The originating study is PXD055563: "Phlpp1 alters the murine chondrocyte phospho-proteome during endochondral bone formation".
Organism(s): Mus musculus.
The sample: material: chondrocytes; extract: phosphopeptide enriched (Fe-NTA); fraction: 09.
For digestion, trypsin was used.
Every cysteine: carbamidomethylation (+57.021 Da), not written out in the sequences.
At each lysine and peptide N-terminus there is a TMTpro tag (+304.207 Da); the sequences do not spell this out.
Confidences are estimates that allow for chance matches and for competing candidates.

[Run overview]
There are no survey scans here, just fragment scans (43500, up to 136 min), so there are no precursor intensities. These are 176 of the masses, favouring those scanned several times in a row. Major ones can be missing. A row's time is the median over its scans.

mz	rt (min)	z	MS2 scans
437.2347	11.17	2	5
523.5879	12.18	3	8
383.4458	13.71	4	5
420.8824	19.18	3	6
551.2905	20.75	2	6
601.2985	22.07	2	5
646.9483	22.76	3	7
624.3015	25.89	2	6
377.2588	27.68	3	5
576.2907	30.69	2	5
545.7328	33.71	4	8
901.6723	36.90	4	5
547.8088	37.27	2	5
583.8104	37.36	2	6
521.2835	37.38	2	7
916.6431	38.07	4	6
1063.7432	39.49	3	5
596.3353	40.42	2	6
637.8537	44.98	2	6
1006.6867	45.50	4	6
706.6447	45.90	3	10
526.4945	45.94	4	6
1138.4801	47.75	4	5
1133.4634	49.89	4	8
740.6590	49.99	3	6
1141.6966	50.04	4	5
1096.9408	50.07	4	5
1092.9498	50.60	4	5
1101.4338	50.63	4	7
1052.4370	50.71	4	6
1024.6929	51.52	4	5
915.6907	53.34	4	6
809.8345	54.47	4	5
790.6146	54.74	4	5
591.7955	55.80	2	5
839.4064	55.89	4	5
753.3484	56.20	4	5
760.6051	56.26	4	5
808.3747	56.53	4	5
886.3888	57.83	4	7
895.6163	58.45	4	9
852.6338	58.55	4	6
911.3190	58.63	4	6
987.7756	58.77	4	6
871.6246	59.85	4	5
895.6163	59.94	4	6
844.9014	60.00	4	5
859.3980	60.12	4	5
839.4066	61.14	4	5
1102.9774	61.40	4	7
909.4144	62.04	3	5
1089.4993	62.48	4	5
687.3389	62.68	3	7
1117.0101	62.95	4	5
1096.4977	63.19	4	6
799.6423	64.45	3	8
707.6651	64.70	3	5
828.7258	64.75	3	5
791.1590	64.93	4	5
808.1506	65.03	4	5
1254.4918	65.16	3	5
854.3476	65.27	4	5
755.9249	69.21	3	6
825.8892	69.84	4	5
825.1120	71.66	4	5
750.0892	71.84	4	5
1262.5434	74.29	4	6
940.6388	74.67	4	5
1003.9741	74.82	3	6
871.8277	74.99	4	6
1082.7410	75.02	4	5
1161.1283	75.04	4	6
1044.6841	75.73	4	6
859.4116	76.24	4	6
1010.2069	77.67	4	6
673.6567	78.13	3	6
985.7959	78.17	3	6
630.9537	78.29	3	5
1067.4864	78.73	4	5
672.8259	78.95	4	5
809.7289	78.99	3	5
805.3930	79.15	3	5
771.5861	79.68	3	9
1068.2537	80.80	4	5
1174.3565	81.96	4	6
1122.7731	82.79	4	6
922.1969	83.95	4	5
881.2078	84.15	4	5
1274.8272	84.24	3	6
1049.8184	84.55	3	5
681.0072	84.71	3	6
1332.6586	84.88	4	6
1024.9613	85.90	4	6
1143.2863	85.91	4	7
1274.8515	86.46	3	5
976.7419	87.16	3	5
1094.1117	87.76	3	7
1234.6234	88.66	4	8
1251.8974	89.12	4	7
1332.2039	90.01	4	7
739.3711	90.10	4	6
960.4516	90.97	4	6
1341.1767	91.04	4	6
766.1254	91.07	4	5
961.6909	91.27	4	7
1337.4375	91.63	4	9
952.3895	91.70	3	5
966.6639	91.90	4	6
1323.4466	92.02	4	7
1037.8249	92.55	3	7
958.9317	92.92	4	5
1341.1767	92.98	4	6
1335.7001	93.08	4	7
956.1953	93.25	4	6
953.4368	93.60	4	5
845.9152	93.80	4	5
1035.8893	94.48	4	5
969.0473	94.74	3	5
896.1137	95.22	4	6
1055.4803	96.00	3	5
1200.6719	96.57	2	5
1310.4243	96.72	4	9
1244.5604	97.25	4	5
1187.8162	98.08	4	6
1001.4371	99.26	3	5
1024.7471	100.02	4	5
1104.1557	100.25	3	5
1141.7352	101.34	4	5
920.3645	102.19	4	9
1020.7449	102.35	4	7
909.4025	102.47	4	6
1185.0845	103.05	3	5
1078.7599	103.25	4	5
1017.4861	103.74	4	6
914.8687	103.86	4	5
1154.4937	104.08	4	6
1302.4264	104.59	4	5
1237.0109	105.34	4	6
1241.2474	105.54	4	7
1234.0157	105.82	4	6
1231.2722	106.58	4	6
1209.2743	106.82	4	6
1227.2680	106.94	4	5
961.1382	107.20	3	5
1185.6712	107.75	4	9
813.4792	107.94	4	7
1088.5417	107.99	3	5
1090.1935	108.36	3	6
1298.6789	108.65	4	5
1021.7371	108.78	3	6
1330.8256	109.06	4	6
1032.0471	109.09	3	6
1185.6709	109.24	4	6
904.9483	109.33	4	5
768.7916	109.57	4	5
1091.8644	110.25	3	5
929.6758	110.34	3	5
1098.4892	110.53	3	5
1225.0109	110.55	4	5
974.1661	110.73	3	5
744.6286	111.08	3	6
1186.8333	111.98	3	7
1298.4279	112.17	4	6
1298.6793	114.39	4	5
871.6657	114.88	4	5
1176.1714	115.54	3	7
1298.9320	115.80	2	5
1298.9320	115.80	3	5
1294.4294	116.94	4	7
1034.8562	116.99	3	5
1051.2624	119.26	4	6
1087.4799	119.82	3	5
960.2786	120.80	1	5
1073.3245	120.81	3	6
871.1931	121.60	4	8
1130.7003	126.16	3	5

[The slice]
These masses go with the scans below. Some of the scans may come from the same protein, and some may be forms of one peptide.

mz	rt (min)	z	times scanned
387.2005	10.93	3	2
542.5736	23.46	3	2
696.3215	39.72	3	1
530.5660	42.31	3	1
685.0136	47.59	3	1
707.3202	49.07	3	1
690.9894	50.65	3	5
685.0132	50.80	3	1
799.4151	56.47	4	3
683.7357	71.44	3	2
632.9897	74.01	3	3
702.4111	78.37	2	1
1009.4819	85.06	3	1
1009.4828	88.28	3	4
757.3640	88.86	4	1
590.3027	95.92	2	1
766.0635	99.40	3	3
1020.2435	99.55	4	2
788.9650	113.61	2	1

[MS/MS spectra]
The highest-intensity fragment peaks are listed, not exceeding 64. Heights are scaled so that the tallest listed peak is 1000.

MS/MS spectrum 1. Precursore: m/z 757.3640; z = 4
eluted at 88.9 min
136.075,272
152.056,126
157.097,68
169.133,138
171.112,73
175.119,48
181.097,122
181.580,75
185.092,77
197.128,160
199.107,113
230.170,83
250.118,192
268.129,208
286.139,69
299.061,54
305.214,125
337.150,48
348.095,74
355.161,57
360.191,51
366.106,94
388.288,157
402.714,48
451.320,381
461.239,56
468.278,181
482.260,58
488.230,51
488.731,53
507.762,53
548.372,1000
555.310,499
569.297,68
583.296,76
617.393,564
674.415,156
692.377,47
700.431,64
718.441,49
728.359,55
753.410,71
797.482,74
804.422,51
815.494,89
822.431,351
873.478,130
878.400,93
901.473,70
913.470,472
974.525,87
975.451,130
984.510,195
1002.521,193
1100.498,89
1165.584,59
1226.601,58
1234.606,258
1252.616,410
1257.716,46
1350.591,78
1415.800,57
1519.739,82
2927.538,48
Peak annotations:
mz,ion
451.32,y1 +K
548.37,y2 +P
913.47,y5 +PTS[+79.9663]
507.76,y6++ +T
468.28,b1 +Y
555.31,b2 +S
753.41,b4 +PT
617.39,y3-H3PO4
718.44,y4-H3PO4
815.49,y5-H3PO4
822.43,b5-H3PO4
1100.50,b7-H2O
1350.59,b9-H2O
157.10,SP-CO internal
169.13,PV-CO internal
171.11,PT-CO internal
181.10,PT-H2O internal
185.09,SP internal
197.13,PV internal
199.11,PT internal
268.13,SPT-H2O internal
286.14,SPT internal
348.10,PTS[+79.9663]-H2O internal
360.19,PVY internal
366.11,PTS[+79.9663] internal
461.24,PVYT internal
482.26,PTSPV internal
136.08,immonium Y
305.21,whole tag
Candidates:
- YSPTS[+79.9663]PTYSPTSPVYTPTS[+79.9663]PK [probable, 95%]

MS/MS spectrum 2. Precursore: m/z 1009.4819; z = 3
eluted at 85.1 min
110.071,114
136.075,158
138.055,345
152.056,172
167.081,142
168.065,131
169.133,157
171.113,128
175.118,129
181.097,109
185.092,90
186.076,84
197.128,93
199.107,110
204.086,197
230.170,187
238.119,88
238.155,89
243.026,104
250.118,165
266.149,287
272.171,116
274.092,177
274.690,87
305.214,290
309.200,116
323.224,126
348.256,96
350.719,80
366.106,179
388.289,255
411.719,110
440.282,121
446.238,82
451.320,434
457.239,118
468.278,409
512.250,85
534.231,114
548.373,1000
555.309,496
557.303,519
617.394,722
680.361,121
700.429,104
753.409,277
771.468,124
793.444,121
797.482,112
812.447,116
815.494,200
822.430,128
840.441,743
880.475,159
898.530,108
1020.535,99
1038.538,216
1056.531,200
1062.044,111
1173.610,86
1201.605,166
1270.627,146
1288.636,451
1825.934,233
Same neutral mass as scan 1, in a different charge state, but 4 min earlier. A modification may sit on another residue here, which would move the fragments between the two sites. The peaks in common include scan 1's b1, b2, b4, y1 and y2.
Peak annotations:
mz,ion
451.32,y1 +K
548.37,y2 +P
274.69,y2++
457.24,y5++ +PTS[+79.9663]
468.28,b1 +Y
555.31,b2 +S
753.41,b4 +PT
840.44,b5 +S
1038.54,b7 +PT
1201.61,b8 +Y
1288.64,b9 +S
617.39,y3-H3PO4
309.20,y3-H3PO4++
815.49,y5-H3PO4
822.43,b5-H2O
1020.54,b7-H2O
1270.63,b9-H2O
440.28,a1
812.45,a5
1173.61,a8
167.08,SP-H2O internal
169.13,PV-CO internal
171.11,PT-CO internal
181.10,PT-H2O internal
185.09,SP internal
197.13,PV internal
199.11,PT internal
366.11,PTS[+79.9663] internal
136.08,immonium Y
305.21,whole tag
Candidates:
- YSPTSPTYSPTSPVYT[+79.9663]PTS[+79.9663]PK [favoured, 75%]
- YSPTSPTYSPTS[+79.9663]PVYTPTS[+79.9663]PK [outside chance, 15%]
- YSPTSPTYSPTSPVY[+79.9663]TPTS[+79.9663]PK [outside chance, 5%]

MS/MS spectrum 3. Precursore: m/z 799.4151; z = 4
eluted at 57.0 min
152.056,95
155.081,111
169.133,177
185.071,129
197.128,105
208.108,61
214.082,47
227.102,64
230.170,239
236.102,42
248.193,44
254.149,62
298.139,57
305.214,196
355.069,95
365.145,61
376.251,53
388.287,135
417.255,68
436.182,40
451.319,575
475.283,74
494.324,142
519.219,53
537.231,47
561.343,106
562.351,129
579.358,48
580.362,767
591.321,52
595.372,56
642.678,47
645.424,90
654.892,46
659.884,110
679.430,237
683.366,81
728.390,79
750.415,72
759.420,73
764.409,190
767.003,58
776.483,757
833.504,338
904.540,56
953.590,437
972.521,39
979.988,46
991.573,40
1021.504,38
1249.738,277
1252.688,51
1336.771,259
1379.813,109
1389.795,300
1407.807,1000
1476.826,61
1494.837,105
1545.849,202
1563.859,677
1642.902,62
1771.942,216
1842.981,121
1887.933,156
Peak annotations:
mz,ion
451.32,y1 +K
580.36,y2 +E
679.43,y3 +V
776.48,y4 +P
833.50,y5 +G
417.26,y5++
904.54,y6 +A
991.57,y7 +S
953.59,b3 +SEK
561.34,b5++ +PA
1249.74,b6 +Q
1336.77,b7 +S
1407.81,b8 +A
1494.84,b9 +S
1887.93,b12 +S[+79.9663]PE
979.99,b13++ +A
562.35,y2-H2O
659.88,b7-H2O++
1389.80,b8-H2O
1476.83,b9-H2O
1563.86,b10-H3PO4
1021.50,b14-H2O++
1379.81,a8
155.08,GP internal
169.13,PV-CO internal
197.13,PV internal
227.10,PE internal
254.15,GPV internal
298.14,PEA internal
305.21,whole tag
Candidates:
- SEKPAQSASS[+79.9663]PEATSGSAGPVEK [probable, 90%]

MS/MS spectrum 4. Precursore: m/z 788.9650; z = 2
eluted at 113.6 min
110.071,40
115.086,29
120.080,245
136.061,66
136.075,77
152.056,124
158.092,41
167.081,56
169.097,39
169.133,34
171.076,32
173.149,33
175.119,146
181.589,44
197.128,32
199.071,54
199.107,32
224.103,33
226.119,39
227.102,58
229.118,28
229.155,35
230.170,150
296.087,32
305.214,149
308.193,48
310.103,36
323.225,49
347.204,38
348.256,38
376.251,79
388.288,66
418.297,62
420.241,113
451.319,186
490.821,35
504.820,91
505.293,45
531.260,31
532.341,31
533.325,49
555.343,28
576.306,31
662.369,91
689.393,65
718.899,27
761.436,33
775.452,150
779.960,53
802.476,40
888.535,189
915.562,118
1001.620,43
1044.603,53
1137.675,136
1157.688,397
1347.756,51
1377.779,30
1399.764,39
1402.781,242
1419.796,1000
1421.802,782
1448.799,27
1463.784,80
Peak annotations:
mz,ion
175.12,y1 +R
347.20,y3 +AT
576.31,y5 +QT
689.39,y6 +I
802.48,y7 +L
915.56,y8 +L
1044.60,y9 +E
1157.69,y10 +L
420.24,b1 +D
533.33,b2 +L
662.37,b3 +E
775.45,b4 +L
888.54,b5 +L
1001.62,b6 +I
158.09,y1-NH3
779.96,precursor-H2O++
305.21,whole tag
Candidates:
- DLELLIQTATR [secure, 99%]

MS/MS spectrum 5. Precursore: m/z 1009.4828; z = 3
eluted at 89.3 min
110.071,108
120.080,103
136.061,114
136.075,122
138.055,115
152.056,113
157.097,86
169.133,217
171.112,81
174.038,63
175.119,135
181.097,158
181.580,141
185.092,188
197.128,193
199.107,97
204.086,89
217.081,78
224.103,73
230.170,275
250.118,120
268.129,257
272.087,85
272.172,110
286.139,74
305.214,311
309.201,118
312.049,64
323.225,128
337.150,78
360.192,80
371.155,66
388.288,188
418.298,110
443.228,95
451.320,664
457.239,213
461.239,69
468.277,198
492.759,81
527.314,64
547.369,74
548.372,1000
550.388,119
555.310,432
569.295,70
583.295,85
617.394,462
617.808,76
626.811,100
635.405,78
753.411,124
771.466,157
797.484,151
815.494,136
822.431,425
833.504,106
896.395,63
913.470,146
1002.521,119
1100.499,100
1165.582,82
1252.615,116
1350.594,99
The same neutral mass as scan 1, in a different charge state and at about the same time. The peaks in common include scan 1's b1, b2, b4, y1, y2 and y5.
Peak annotations:
mz,ion
451.32,y1 +K
548.37,y2 +P
913.47,y5 +PTS[+79.9663]
457.24,y5++
468.28,b1 +Y
555.31,b2 +S
753.41,b4 +PT
617.39,y3-H3PO4
309.20,y3-H3PO4++
815.49,y5-H3PO4
822.43,b5-H3PO4
1100.50,b7-H2O
1350.59,b9-H2O
527.31,a2
157.10,SP-CO internal
169.13,PV-CO internal
171.11,PT-CO internal
181.10,PT-H2O internal
185.09,SP internal
197.13,PV internal
199.11,PT internal
268.13,SPT-H2O internal
286.14,SPT internal
360.19,PVY internal
461.24,PVYT internal
136.08,immonium Y
305.21,whole tag
Candidates:
- YSPTS[+79.9663]PTYSPTSPVYTPTS[+79.9663]PK [favoured, 75%]
- YSPTS[+79.9663]PTYS[+79.9663]PTSPVYTPTSPK [outside chance, 5%]

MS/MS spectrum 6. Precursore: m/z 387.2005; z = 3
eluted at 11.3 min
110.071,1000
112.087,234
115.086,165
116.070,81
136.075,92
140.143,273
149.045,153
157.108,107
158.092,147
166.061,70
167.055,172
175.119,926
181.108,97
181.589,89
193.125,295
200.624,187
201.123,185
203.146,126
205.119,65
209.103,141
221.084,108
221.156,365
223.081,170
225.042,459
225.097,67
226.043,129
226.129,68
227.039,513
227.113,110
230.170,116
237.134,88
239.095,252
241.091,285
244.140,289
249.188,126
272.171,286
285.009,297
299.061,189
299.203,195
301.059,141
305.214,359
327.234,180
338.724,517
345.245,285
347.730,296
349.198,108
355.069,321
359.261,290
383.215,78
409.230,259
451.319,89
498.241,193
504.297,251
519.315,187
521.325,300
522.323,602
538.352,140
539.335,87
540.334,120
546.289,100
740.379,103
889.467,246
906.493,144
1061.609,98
Peak annotations: none
Candidates: unassigned

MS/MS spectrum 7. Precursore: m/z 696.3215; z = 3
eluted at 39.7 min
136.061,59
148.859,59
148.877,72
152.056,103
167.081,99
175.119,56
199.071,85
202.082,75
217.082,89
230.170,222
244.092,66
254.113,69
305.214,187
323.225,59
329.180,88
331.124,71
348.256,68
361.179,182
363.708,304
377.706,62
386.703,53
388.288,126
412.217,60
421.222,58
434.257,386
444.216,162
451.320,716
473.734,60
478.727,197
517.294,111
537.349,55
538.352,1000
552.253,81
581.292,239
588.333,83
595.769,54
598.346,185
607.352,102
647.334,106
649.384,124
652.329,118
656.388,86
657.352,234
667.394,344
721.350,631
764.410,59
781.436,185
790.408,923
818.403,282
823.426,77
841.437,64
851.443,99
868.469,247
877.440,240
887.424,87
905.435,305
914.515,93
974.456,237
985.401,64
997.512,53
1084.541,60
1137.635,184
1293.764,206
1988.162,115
Peak annotations:
mz,ion
451.32,y1 +K
538.35,y2 +S
667.39,y3 +E
781.44,y4 +N
868.47,y5 +S
997.51,y6 +E
1084.54,y7 +S
434.26,b1 +E
581.29,b2 +M[+15.9949]
652.33,b3 +A
649.38,y3-H2O
764.41,y4-NH3
851.44,y5-NH3
517.29,b2-CH4SO
588.33,b3-CH4SO
721.35,b4-H3PO4
818.40,b5-H3PO4
905.44,b6-H3PO4
985.40,b6-H2O
199.07,SE-H2O internal
202.08,SN internal
217.08,SE internal
244.09,NE internal
331.12,ESN internal
305.21,whole tag
Candidates:
- EM[+15.9949]AS[+79.9663]PSSESNESK [secure, 99%]

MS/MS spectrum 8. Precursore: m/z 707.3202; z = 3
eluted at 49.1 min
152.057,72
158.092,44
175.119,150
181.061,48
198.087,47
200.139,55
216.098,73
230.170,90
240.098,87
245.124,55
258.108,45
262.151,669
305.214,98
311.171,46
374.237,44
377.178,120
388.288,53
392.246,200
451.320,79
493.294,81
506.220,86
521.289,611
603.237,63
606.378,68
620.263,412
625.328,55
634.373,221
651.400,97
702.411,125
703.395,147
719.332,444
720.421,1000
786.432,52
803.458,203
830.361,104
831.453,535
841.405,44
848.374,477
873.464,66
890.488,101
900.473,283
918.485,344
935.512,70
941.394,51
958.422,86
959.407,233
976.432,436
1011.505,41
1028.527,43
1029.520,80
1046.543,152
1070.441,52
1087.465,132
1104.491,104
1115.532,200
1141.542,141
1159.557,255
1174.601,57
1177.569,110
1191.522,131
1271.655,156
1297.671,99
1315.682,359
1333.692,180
Peak annotations:
mz,ion
175.12,y1 +R
262.15,y2 +S
377.18,y3 +D
506.22,y4 +E
620.26,y5 +N
719.33,y6 +V
848.37,y7 +E
976.43,y8 +Q
1104.49,y9 +Q
1191.52,y10 +S
392.25,b1 +S
521.29,b2 +E
634.37,b3 +L
158.09,y1-NH3
245.12,y2-NH3
603.24,y5-NH3
830.36,y7-H2O
958.42,y8-H2O
959.41,y8-NH3
1087.47,y9-NH3
703.40,b4-H3PO4
831.45,b5-H3PO4
918.49,b6-H3PO4
1046.54,b7-H3PO4
1174.60,b8-H3PO4
493.29,a2
606.38,a3
198.09,QS-H2O internal
216.10,QS internal
240.10,QE-H2O internal
258.11,QE internal
305.21,whole tag
Candidates:
- SELS[+79.9663]QSQQEVNEDSR [secure, 99%]

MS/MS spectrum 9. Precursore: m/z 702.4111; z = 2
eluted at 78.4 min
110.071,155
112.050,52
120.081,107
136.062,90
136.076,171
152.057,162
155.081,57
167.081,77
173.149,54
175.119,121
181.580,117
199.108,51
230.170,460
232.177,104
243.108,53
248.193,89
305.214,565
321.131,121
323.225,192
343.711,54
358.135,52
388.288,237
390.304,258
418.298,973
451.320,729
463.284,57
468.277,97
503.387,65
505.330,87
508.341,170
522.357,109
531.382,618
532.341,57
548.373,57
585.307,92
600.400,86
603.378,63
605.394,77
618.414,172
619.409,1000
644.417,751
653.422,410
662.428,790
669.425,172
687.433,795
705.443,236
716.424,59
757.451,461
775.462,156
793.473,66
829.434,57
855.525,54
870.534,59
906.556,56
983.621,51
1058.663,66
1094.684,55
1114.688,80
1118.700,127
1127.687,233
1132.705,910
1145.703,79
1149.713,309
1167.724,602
Peak annotations:
mz,ion
451.32,y1 +K
522.36,y2 +A
619.41,y3 +P
418.30,b1 +L
531.38,b2 +L
618.41,b3 +S
505.33,y2-NH3
775.46,y5-H3PO4
600.40,b3-H2O
687.43,b4-H3PO4
855.53,b6-H3PO4
390.30,a1
503.39,a2
653.42,precursor-H3PO4++
305.21,whole tag
Candidates:
- LLSS[+79.9663]PAK [probable, 85%]

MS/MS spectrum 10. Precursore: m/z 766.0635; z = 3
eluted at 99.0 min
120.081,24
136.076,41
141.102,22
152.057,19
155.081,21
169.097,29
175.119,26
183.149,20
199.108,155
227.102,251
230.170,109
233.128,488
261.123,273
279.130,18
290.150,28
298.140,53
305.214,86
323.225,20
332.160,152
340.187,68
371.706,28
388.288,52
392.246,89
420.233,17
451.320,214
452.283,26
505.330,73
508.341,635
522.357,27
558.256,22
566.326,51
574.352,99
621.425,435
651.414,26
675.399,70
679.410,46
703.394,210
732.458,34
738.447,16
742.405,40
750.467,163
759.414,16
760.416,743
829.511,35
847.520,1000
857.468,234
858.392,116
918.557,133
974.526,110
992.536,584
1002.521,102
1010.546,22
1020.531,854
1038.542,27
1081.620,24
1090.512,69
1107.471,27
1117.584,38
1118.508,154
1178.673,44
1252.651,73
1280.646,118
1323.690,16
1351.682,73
Peak annotations:
mz,ion
451.32,y1 +K
508.34,y2 +G
621.43,y3 +L
750.47,y4 +E
847.52,y5 +P
918.56,y6 +A
1081.62,y7 +Y
1178.67,y8 +P
392.25,b1 +S
505.33,b2 +L
858.39,b5 +S[+79.9663]EG
1118.51,b7 +PY
732.46,y4-H2O
829.51,y5-H2O
574.35,b3-H3PO4
703.39,b4-H3PO4
760.42,b5-H3PO4
857.47,b6-H3PO4
1020.53,b7-H3PO4
1117.58,b8-H3PO4
1280.65,b9-H3PO4
1351.68,b10-H3PO4
1090.51,a7
141.10,AP-CO internal
155.08,GP internal
169.10,AP internal
199.11,PE-CO internal
227.10,PE internal
233.13,PY-CO internal
261.12,PY internal
298.14,APE internal
332.16,PYA internal
340.19,PEL internal
558.26,PYAPE internal
136.08,immonium Y
305.21,whole tag
Candidates:
- SLS[+79.9663]EGPYPYAPELGK [secure, 99%]

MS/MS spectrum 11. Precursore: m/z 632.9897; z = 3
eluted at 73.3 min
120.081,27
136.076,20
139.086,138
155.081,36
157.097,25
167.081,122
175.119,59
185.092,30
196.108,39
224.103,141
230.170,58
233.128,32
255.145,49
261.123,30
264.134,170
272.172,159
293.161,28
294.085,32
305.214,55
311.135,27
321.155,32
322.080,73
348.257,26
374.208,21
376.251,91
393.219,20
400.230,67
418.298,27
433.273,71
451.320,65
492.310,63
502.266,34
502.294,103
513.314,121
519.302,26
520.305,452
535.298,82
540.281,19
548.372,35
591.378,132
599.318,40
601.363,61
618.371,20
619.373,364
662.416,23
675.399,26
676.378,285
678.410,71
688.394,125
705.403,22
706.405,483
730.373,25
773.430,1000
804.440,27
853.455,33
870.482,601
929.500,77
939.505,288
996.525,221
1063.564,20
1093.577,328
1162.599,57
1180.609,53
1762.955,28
Peak annotations:
mz,ion
175.12,y1 +R
272.17,y2 +P
400.23,y3 +Q
513.31,y4 +L
676.38,y5 +Y
773.43,y6 +P
870.48,y7 +P
376.25,b1 +A
433.27,b2 +G
520.31,b3 +S
619.37,b4 +V
706.41,b5 +S
255.15,y2-NH3
853.46,y7-NH3
939.51,y8-H3PO4
996.53,y9-H3PO4
1093.58,y10-H3PO4
1180.61,y11-H3PO4
502.29,b3-H2O
601.36,b4-H2O
688.39,b5-H2O
929.50,b8-H3PO4
348.26,a1
492.31,a3
591.38,a4
678.41,a5
155.08,PG internal
157.10,SP-CO internal
167.08,SP-H2O internal
185.09,SP internal
233.13,PY-CO internal
261.12,PY internal
322.08,PGS[+79.9663] internal
374.21,PYL internal
502.27,PYLQ internal
599.32,PPYLQ internal
136.08,immonium Y
305.21,whole tag
Candidates:
- AGSVSPGS[+79.9663]PPYLQPR [secure, 99%]

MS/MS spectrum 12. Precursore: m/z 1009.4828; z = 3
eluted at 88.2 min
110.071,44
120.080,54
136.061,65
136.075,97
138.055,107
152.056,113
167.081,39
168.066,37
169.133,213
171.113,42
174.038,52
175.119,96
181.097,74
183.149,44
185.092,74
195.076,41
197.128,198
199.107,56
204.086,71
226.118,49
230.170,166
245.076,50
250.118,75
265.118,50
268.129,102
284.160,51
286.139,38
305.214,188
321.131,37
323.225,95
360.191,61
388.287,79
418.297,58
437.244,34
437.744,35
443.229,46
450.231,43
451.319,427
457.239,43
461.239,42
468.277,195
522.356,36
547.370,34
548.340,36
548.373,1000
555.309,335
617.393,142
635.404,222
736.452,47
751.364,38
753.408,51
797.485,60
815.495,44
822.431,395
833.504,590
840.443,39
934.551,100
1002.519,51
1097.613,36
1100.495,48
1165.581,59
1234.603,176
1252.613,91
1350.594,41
Same neutral mass as scan 1, in a different charge state. A modification may sit on another residue here, which would move the fragments between the two sites. Shared peaks include scan 1's b1, b2, b4, y1 and y2.
Peak annotations:
mz,ion
451.32,y1 +K
548.37,y2 +P
635.40,y3 +S
736.45,y4 +T
833.50,y5 +P
934.55,y6 +T
1097.61,y7 +Y
468.28,b1 +Y
555.31,b2 +S
753.41,b4 +PT
617.39,y3-H2O
815.50,y5-H2O
822.43,b5-H3PO4
1100.50,b7-H2O
1350.59,b9-H3PO4
167.08,SP-H2O internal
169.13,PV-CO internal
171.11,PT-CO internal
181.10,PT-H2O internal
185.09,SP internal
197.13,PV internal
199.11,PT internal
265.12,TY internal
268.13,SPT-H2O internal
284.16,SPV internal
286.14,SPT internal
360.19,PVY internal
461.24,PVYT internal
136.08,immonium Y
305.21,whole tag
Candidates:
- YSPTS[+79.9663]PTYS[+79.9663]PTSPVYTPTSPK [uncertain, 50%]
- YSPTS[+79.9663]PTYSPTS[+79.9663]PVYTPTSPK [outside chance, 15%]
- YSPTS[+79.9663]PT[+79.9663]YSPTSPVYTPTSPK [outside chance, 15%]
- YSPTSPT[+79.9663]YS[+79.9663]PTSPVYTPTSPK [outside chance, 5%]

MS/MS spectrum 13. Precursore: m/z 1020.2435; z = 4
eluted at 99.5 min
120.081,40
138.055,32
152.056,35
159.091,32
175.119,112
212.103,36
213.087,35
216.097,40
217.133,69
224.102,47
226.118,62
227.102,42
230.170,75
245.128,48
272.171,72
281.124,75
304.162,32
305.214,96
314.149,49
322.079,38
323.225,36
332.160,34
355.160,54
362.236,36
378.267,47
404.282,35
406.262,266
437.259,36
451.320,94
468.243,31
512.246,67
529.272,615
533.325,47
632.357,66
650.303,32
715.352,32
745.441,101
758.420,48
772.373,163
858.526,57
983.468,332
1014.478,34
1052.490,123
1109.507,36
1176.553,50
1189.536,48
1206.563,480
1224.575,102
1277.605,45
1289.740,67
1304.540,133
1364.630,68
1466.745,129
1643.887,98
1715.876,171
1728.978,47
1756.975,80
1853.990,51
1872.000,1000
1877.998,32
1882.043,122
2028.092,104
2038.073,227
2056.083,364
Peak annotations:
mz,ion
175.12,y1 +R
304.16,y2 +E
529.27,y4 +PQ
715.35,y5 +W
772.37,y6 +G
983.47,y8 +PN
1304.54,y11 +PGS[+79.9663]
406.26,b1 +T
632.36,b3 +PE
745.44,b4 +L
858.53,b5 +L
1289.74,b9
758.42,b11++ +PE
1643.89,b12 +Q
1756.98,b13 +L
1872.00,b14 +D
2056.08,b16 +PS
512.25,y4-NH3
1052.49,y9-H3PO4
1109.51,y10-H3PO4
1206.56,y11-H3PO4
1277.61,y12-H3PO4
1364.63,y13-H3PO4
1853.99,b14-H2O
2038.07,b16-H2O
378.27,a1
1728.98,a13
2028.09,a16
212.10,PN internal
213.09,DP internal
216.10,SQ internal
217.13,PF-CO internal
226.12,PQ internal
227.10,PE internal
245.13,PF internal
314.15,SPF-H2O internal
322.08,PGS[+79.9663] internal
332.16,SPF internal
355.16,PEQ internal
468.24,PEQL internal
120.08,immonium F
159.09,immonium W
305.21,whole tag
Candidates:
- TPELLTSSRPEQLDPSPFSQTSAPGS[+79.9663]PNGWPQER [secure, 99%]

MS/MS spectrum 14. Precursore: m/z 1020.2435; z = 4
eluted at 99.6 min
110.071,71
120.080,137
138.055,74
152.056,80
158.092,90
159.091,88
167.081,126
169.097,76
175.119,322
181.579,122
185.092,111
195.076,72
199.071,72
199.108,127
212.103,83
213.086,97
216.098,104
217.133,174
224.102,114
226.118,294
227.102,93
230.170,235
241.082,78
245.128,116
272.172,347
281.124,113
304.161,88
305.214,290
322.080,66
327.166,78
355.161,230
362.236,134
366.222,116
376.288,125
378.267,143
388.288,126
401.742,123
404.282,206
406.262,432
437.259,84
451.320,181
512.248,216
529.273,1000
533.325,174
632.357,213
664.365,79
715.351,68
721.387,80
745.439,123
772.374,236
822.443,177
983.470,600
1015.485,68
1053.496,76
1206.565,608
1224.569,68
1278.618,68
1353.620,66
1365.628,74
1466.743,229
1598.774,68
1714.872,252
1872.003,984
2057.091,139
Same precursor as scan 13 and at about the same time. Recurring here: that scan's b4, b14, y1, y2, y4, y5, y6 and y8.
Peak annotations:
mz,ion
175.12,y1 +R
304.16,y2 +E
529.27,y4 +PQ
715.35,y5 +W
772.37,y6 +G
983.47,y8 +PN
406.26,b1 +T
632.36,b3 +PE
745.44,b4 +L
822.44,b12++
1872.00,b14 +LD
158.09,y1-NH3
512.25,y4-NH3
1206.57,y11-H3PO4
378.27,a1
167.08,PS-H2O internal
169.10,AP internal
185.09,PS internal
199.11,PE-CO internal
212.10,PN internal
213.09,DP internal
216.10,SQ internal
217.13,PF-CO internal
226.12,PQ internal
227.10,PE internal
245.13,PF internal
322.08,PGS[+79.9663] internal
355.16,PEQ internal
120.08,immonium F
159.09,immonium W
305.21,whole tag
Candidates:
- TPELLTSSRPEQLDPSPFSQTSAPGS[+79.9663]PNGWPQER [uncertain, 55%]
- TPELLTSSRPEQLDPS[+79.9663]PFSQTSAPGSPNGWPQER [outside chance, 25%]
- TPELLTSSRPEQLDPSPFS[+79.9663]QTSAPGSPNGWPQER [outside chance, 5%]

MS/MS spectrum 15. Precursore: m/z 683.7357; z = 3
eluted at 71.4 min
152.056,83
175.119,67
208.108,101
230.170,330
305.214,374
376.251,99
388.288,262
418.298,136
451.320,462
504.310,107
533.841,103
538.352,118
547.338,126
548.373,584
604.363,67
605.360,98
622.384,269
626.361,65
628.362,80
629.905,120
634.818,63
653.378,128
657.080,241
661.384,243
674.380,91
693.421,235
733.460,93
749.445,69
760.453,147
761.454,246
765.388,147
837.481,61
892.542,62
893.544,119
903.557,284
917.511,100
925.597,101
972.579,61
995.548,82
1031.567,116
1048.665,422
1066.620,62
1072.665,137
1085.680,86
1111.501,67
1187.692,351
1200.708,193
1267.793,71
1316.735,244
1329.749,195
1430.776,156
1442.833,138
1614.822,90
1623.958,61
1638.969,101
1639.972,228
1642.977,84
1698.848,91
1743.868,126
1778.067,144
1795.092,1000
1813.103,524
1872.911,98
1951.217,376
Peak annotations:
mz,ion
451.32,y1 +K
622.38,y3 +GN
693.42,y4 +A
903.56,y6 +PL
418.30,b1 +L
547.34,b2 +E
605.36,y3-NH3
972.58,y7-H3PO4
1048.67,b4-H3PO4
629.91,b6-H3PO4++
305.21,whole tag
Candidates:
- LEKS[+79.9663]PLAGNK [secure, 99%]

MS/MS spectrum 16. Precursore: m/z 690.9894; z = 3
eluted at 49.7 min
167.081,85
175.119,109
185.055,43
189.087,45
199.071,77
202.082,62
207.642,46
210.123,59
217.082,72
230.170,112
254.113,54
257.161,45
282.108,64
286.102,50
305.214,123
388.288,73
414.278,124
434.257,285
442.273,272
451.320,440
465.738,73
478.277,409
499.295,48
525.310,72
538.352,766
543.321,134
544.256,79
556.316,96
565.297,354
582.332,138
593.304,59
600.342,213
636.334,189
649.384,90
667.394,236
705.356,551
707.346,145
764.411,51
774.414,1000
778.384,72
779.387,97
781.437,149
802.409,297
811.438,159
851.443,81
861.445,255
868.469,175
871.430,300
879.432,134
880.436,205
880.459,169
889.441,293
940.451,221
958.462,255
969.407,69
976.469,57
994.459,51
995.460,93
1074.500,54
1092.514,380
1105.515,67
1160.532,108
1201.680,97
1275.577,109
Against scan 7, this peptide measures about 16.00 Da lighter. Recurring here: that scan's b1, y1, y2, y3, y4 and y5. Shifted by that mass: that scan's b2 to 565.30, b3 to 636.33.
Peak annotations:
mz,ion
451.32,y1 +K
538.35,y2 +S
667.39,y3 +E
781.44,y4 +N
868.47,y5 +S
434.26,b1 +E
565.30,b2 +M
636.33,b3 +A
649.38,y3-H2O
764.41,y4-NH3
851.44,y5-NH3
705.36,b4-H3PO4
802.41,b5-H3PO4
889.44,b6-H3PO4
969.41,b6-H2O
976.47,b7-H3PO4
1105.52,b8-H3PO4
305.21,whole tag
Candidates:
- EMAS[+79.9663]PSSESNESK [secure, 98%]

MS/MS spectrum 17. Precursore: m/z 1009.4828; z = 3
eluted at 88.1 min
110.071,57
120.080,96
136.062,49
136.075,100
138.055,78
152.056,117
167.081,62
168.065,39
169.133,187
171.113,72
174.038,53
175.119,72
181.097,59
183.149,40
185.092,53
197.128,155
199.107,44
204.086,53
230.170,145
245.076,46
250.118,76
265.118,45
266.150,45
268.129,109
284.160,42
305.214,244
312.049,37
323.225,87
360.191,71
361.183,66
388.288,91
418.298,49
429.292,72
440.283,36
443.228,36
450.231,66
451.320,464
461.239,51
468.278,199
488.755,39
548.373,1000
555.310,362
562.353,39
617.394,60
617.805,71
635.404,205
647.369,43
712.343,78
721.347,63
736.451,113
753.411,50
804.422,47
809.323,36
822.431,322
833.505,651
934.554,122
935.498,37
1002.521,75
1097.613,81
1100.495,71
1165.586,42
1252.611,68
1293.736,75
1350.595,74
Same neutral mass as scan 1, at another charge. A modification may sit on another residue here, which would move the fragments between the two sites. Recurring here: scan 1's b1, b2, b4, y1 and y2.
Peak annotations:
mz,ion
451.32,y1 +K
548.37,y2 +P
635.40,y3 +S
736.45,y4 +T
833.51,y5 +P
934.55,y6 +T
1097.61,y7 +Y
1293.74,y9 +PV
647.37,y9++
468.28,b1 +Y
555.31,b2 +S
753.41,b4 +PT
617.39,y3-H2O
822.43,b5-H3PO4
1100.50,b7-H2O
1350.60,b9-H3PO4
440.28,a1
167.08,SP-H2O internal
169.13,PV-CO internal
171.11,PT-CO internal
181.10,PT-H2O internal
185.09,SP internal
197.13,PV internal
199.11,PT internal
265.12,TY internal
266.15,SPV-H2O internal
284.16,SPV internal
360.19,PVY internal
461.24,PVYT internal
136.08,immonium Y
305.21,whole tag
Candidates:
- YSPTS[+79.9663]PTYS[+79.9663]PTSPVYTPTSPK [favoured, 65%]
- YSPTS[+79.9663]PT[+79.9663]YSPTSPVYTPTSPK [outside chance, 15%]
- YSPTS[+79.9663]PTYSPTS[+79.9663]PVYTPTSPK [outside chance, 10%]
- YSPTS[+79.9663]PTY[+79.9663]SPTSPVYTPTSPK [outside chance, 5%]

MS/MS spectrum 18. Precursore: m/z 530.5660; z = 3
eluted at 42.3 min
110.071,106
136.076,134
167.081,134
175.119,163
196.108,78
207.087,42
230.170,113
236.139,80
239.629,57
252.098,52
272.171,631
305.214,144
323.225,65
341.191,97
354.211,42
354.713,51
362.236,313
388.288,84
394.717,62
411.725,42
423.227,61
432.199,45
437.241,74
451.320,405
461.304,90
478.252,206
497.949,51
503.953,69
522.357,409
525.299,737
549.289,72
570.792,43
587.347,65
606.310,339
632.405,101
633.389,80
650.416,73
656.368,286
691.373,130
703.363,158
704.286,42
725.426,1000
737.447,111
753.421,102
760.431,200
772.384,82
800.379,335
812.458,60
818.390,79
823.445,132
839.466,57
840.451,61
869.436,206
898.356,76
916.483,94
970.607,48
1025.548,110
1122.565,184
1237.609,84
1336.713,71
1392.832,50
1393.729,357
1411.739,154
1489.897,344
Peak annotations:
mz,ion
175.12,y1 +R
272.17,y2 +P
704.29,y6
362.24,b1 +G
525.30,b2 +Y
341.19,y3-H3PO4
478.25,y4-H3PO4
239.63,y4-H3PO4++
549.29,y5-H3PO4
606.31,y6-H3PO4
703.36,y7-H3PO4
691.37,b4-H3PO4
916.48,b7-H3PO4
110.07,immonium H
136.08,immonium Y
305.21,whole tag
Candidates:
- GYPS[+79.9663]PGAHS[+79.9663]PR [secure, 99%]

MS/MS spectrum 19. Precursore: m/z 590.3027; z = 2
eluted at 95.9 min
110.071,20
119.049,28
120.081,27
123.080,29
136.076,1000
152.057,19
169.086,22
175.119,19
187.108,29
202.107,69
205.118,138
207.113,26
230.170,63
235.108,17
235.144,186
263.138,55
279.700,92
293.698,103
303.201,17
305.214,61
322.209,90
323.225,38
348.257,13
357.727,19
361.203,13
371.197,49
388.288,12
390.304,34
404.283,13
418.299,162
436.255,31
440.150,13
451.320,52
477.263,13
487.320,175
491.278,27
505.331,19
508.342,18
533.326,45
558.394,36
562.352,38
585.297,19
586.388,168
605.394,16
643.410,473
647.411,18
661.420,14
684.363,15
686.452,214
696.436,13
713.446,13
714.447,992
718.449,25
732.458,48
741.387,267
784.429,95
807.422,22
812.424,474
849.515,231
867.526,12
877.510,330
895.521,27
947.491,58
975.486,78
Peak annotations:
mz,ion
205.12,y2 +VS
418.30,b1 +L
585.30,b2 +S[+79.9663]
684.36,b3 +V
741.39,b4 +G
812.42,b5 +A
975.49,b6 +Y
187.11,y2-H2O
487.32,b2-H3PO4
586.39,b3-H3PO4
643.41,b4-H3PO4
714.45,b5-H3PO4
877.51,b6-H3PO4
390.30,a1
784.43,a5
947.49,a6
207.11,AY-CO internal
235.11,AY internal
235.14,YV-CO internal
263.14,YV internal
136.08,immonium Y
305.21,whole tag
Candidates:
- LS[+79.9663]VGAYVS [secure, 99%]

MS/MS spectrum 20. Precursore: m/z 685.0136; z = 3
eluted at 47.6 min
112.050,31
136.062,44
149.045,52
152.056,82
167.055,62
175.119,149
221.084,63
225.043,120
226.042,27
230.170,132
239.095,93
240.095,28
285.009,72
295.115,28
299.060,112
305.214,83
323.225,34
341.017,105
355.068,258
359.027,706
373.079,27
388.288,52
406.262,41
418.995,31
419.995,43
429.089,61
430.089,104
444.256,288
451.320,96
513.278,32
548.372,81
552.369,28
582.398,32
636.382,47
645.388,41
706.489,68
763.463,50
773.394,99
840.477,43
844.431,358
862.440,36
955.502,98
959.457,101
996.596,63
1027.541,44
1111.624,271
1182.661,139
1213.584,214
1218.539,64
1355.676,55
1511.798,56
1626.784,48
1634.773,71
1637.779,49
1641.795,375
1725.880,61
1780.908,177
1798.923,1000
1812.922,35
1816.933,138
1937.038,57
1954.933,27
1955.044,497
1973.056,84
Peak annotations:
mz,ion
175.12,y1 +R
444.26,y4 +PTA
996.60,b4
1111.62,b5 +D
1182.66,b6 +A
513.28,y5-H3PO4
773.39,y7-H3PO4
844.43,y8-H3PO4
959.46,y9-H3PO4
1218.54,y12-H3PO4
1511.80,b9-H3PO4
305.21,whole tag
Candidates:
- KGSDDAPYS[+79.9663]PTAR [secure, 98%]

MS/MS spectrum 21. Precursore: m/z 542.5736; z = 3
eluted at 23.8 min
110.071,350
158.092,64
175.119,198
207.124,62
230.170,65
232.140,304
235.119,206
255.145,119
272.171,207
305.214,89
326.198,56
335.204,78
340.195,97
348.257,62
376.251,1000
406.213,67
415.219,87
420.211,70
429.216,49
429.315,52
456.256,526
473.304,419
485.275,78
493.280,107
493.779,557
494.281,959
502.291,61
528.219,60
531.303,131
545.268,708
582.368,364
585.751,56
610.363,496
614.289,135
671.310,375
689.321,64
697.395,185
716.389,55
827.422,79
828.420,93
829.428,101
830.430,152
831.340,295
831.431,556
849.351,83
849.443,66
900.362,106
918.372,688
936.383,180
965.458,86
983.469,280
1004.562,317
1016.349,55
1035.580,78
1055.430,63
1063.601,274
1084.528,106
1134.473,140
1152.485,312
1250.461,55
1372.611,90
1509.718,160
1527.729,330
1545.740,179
Peak annotations:
mz,ion
175.12,y1 +R
232.14,y2 +G
545.27,y5 +PSE
1016.35,y9
1250.46,y11 +PH
376.25,b1 +A
473.30,b2 +P
610.36,b3 +H
697.40,b4 +S
429.22,b5++ +C
158.09,y1-NH3
614.29,y6-H3PO4
671.31,y7-H3PO4
831.34,y8-H3PO4
918.37,y9-H3PO4
1055.43,y10-H3PO4
528.22,y10-H3PO4++
1152.49,y11-H3PO4
340.20,b4-H2O++
420.21,b5-H2O++
983.47,b7-H3PO4
348.26,a1
582.37,a3
207.12,PH-CO internal
235.12,PH internal
110.07,immonium H
305.21,whole tag
Candidates:
- APHSCGS[+79.9663]PSEGR [secure, 99%]

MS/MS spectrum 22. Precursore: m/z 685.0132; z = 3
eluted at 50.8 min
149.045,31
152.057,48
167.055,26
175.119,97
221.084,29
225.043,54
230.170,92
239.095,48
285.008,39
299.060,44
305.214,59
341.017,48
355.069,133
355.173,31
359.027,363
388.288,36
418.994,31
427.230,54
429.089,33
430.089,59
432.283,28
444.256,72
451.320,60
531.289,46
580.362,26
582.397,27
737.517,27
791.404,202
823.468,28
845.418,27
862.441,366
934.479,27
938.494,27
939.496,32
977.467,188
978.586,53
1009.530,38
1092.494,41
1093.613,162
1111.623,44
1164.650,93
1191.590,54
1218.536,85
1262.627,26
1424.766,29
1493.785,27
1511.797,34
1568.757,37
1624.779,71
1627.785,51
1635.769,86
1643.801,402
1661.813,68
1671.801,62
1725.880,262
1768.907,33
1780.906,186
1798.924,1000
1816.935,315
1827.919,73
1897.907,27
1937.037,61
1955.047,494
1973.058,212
Peak annotations:
mz,ion
175.12,y1 +R
444.26,y4 +PTA
531.29,y5 +S
791.40,y7 +PY
862.44,y8 +A
977.47,y9 +D
1092.49,y10 +D
737.52,b1 +K
1191.59,b5
1262.63,b6 +A
427.23,y4-NH3
845.42,y8-NH3
1218.54,y12-H3PO4
432.28,b3-H3PO4++
978.59,b4-H3PO4
1093.61,b5-H3PO4
1164.65,b6-H3PO4
1424.77,b8-H3PO4
1511.80,b9-H3PO4
305.21,whole tag
Candidates:
- KGS[+79.9663]DDAPYSPTAR [secure, 99%]

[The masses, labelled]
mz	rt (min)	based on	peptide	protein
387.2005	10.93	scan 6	unassigned	-
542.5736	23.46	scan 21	APHSCGS[+79.9663]PSEGR	Tns2
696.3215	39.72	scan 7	EM[+15.9949]AS[+79.9663]PSSESNESK	Sec23ip
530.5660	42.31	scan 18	GYPS[+79.9663]PGAHS[+79.9663]PR	Tns2
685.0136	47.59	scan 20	KGSDDAPYS[+79.9663]PTAR	Phf2
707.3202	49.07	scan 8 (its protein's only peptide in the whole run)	SELS[+79.9663]QSQQEVNEDSR	Mcc (rests on one peptide)
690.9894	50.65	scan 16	EMAS[+79.9663]PSSESNESK	Sec23ip
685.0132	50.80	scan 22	KGS[+79.9663]DDAPYSPTAR	Phf2
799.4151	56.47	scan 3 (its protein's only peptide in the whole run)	SEKPAQSASS[+79.9663]PEATSGSAGPVEK	Nsd3 (rests on one peptide)
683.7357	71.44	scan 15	LEKS[+79.9663]PLAGNK	Phf2
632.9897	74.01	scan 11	AGSVSPGS[+79.9663]PPYLQPR	Tns2
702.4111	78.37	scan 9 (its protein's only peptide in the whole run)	LLSS[+79.9663]PAK	Rev1 (rests on one peptide)
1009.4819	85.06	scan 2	YSPTSPTYSPTSPVYT[+79.9663]PTS[+79.9663]PK (site uncertain)	Polr2a
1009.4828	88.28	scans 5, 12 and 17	YSPTS[+79.9663]PTYSPTSPVYTPTS[+79.9663]PK (uncertain)	Polr2a, if the peptide is right
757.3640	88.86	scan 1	YSPTS[+79.9663]PTYSPTSPVYTPTS[+79.9663]PK	Polr2a
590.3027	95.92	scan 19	LS[+79.9663]VGAYVS	Sec23ip
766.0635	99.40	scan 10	SLS[+79.9663]EGPYPYAPELGK	Tns2
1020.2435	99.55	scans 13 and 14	TPELLTSSRPEQLDPSPFSQTSAPGS[+79.9663]PNGWPQER	Tns2
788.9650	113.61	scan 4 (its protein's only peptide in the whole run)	DLELLIQTATR	Nucb1 (rests on one peptide)

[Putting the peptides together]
- Scans 7, 16 and 19: 2 peptides of SEC23-interacting protein (Sec23ip, Q6NZC7). These scans cover residues 732-744 and 747-754 of its 998 residues.
- Scans 10, 11, 13, 14, 18 and 21: 5 peptides of Tensin-2 (Tns2, Q8CGB6). These scans cover residues 646-660, 805-842 and 957-990 of its 1400 residues.
- Scans 15, 20 and 22: 2 peptides of Lysine-specific demethylase PHF2 (Phf2, Q9WTU0). These scans cover residues 619-628 and 891-903 of its 1096 residues.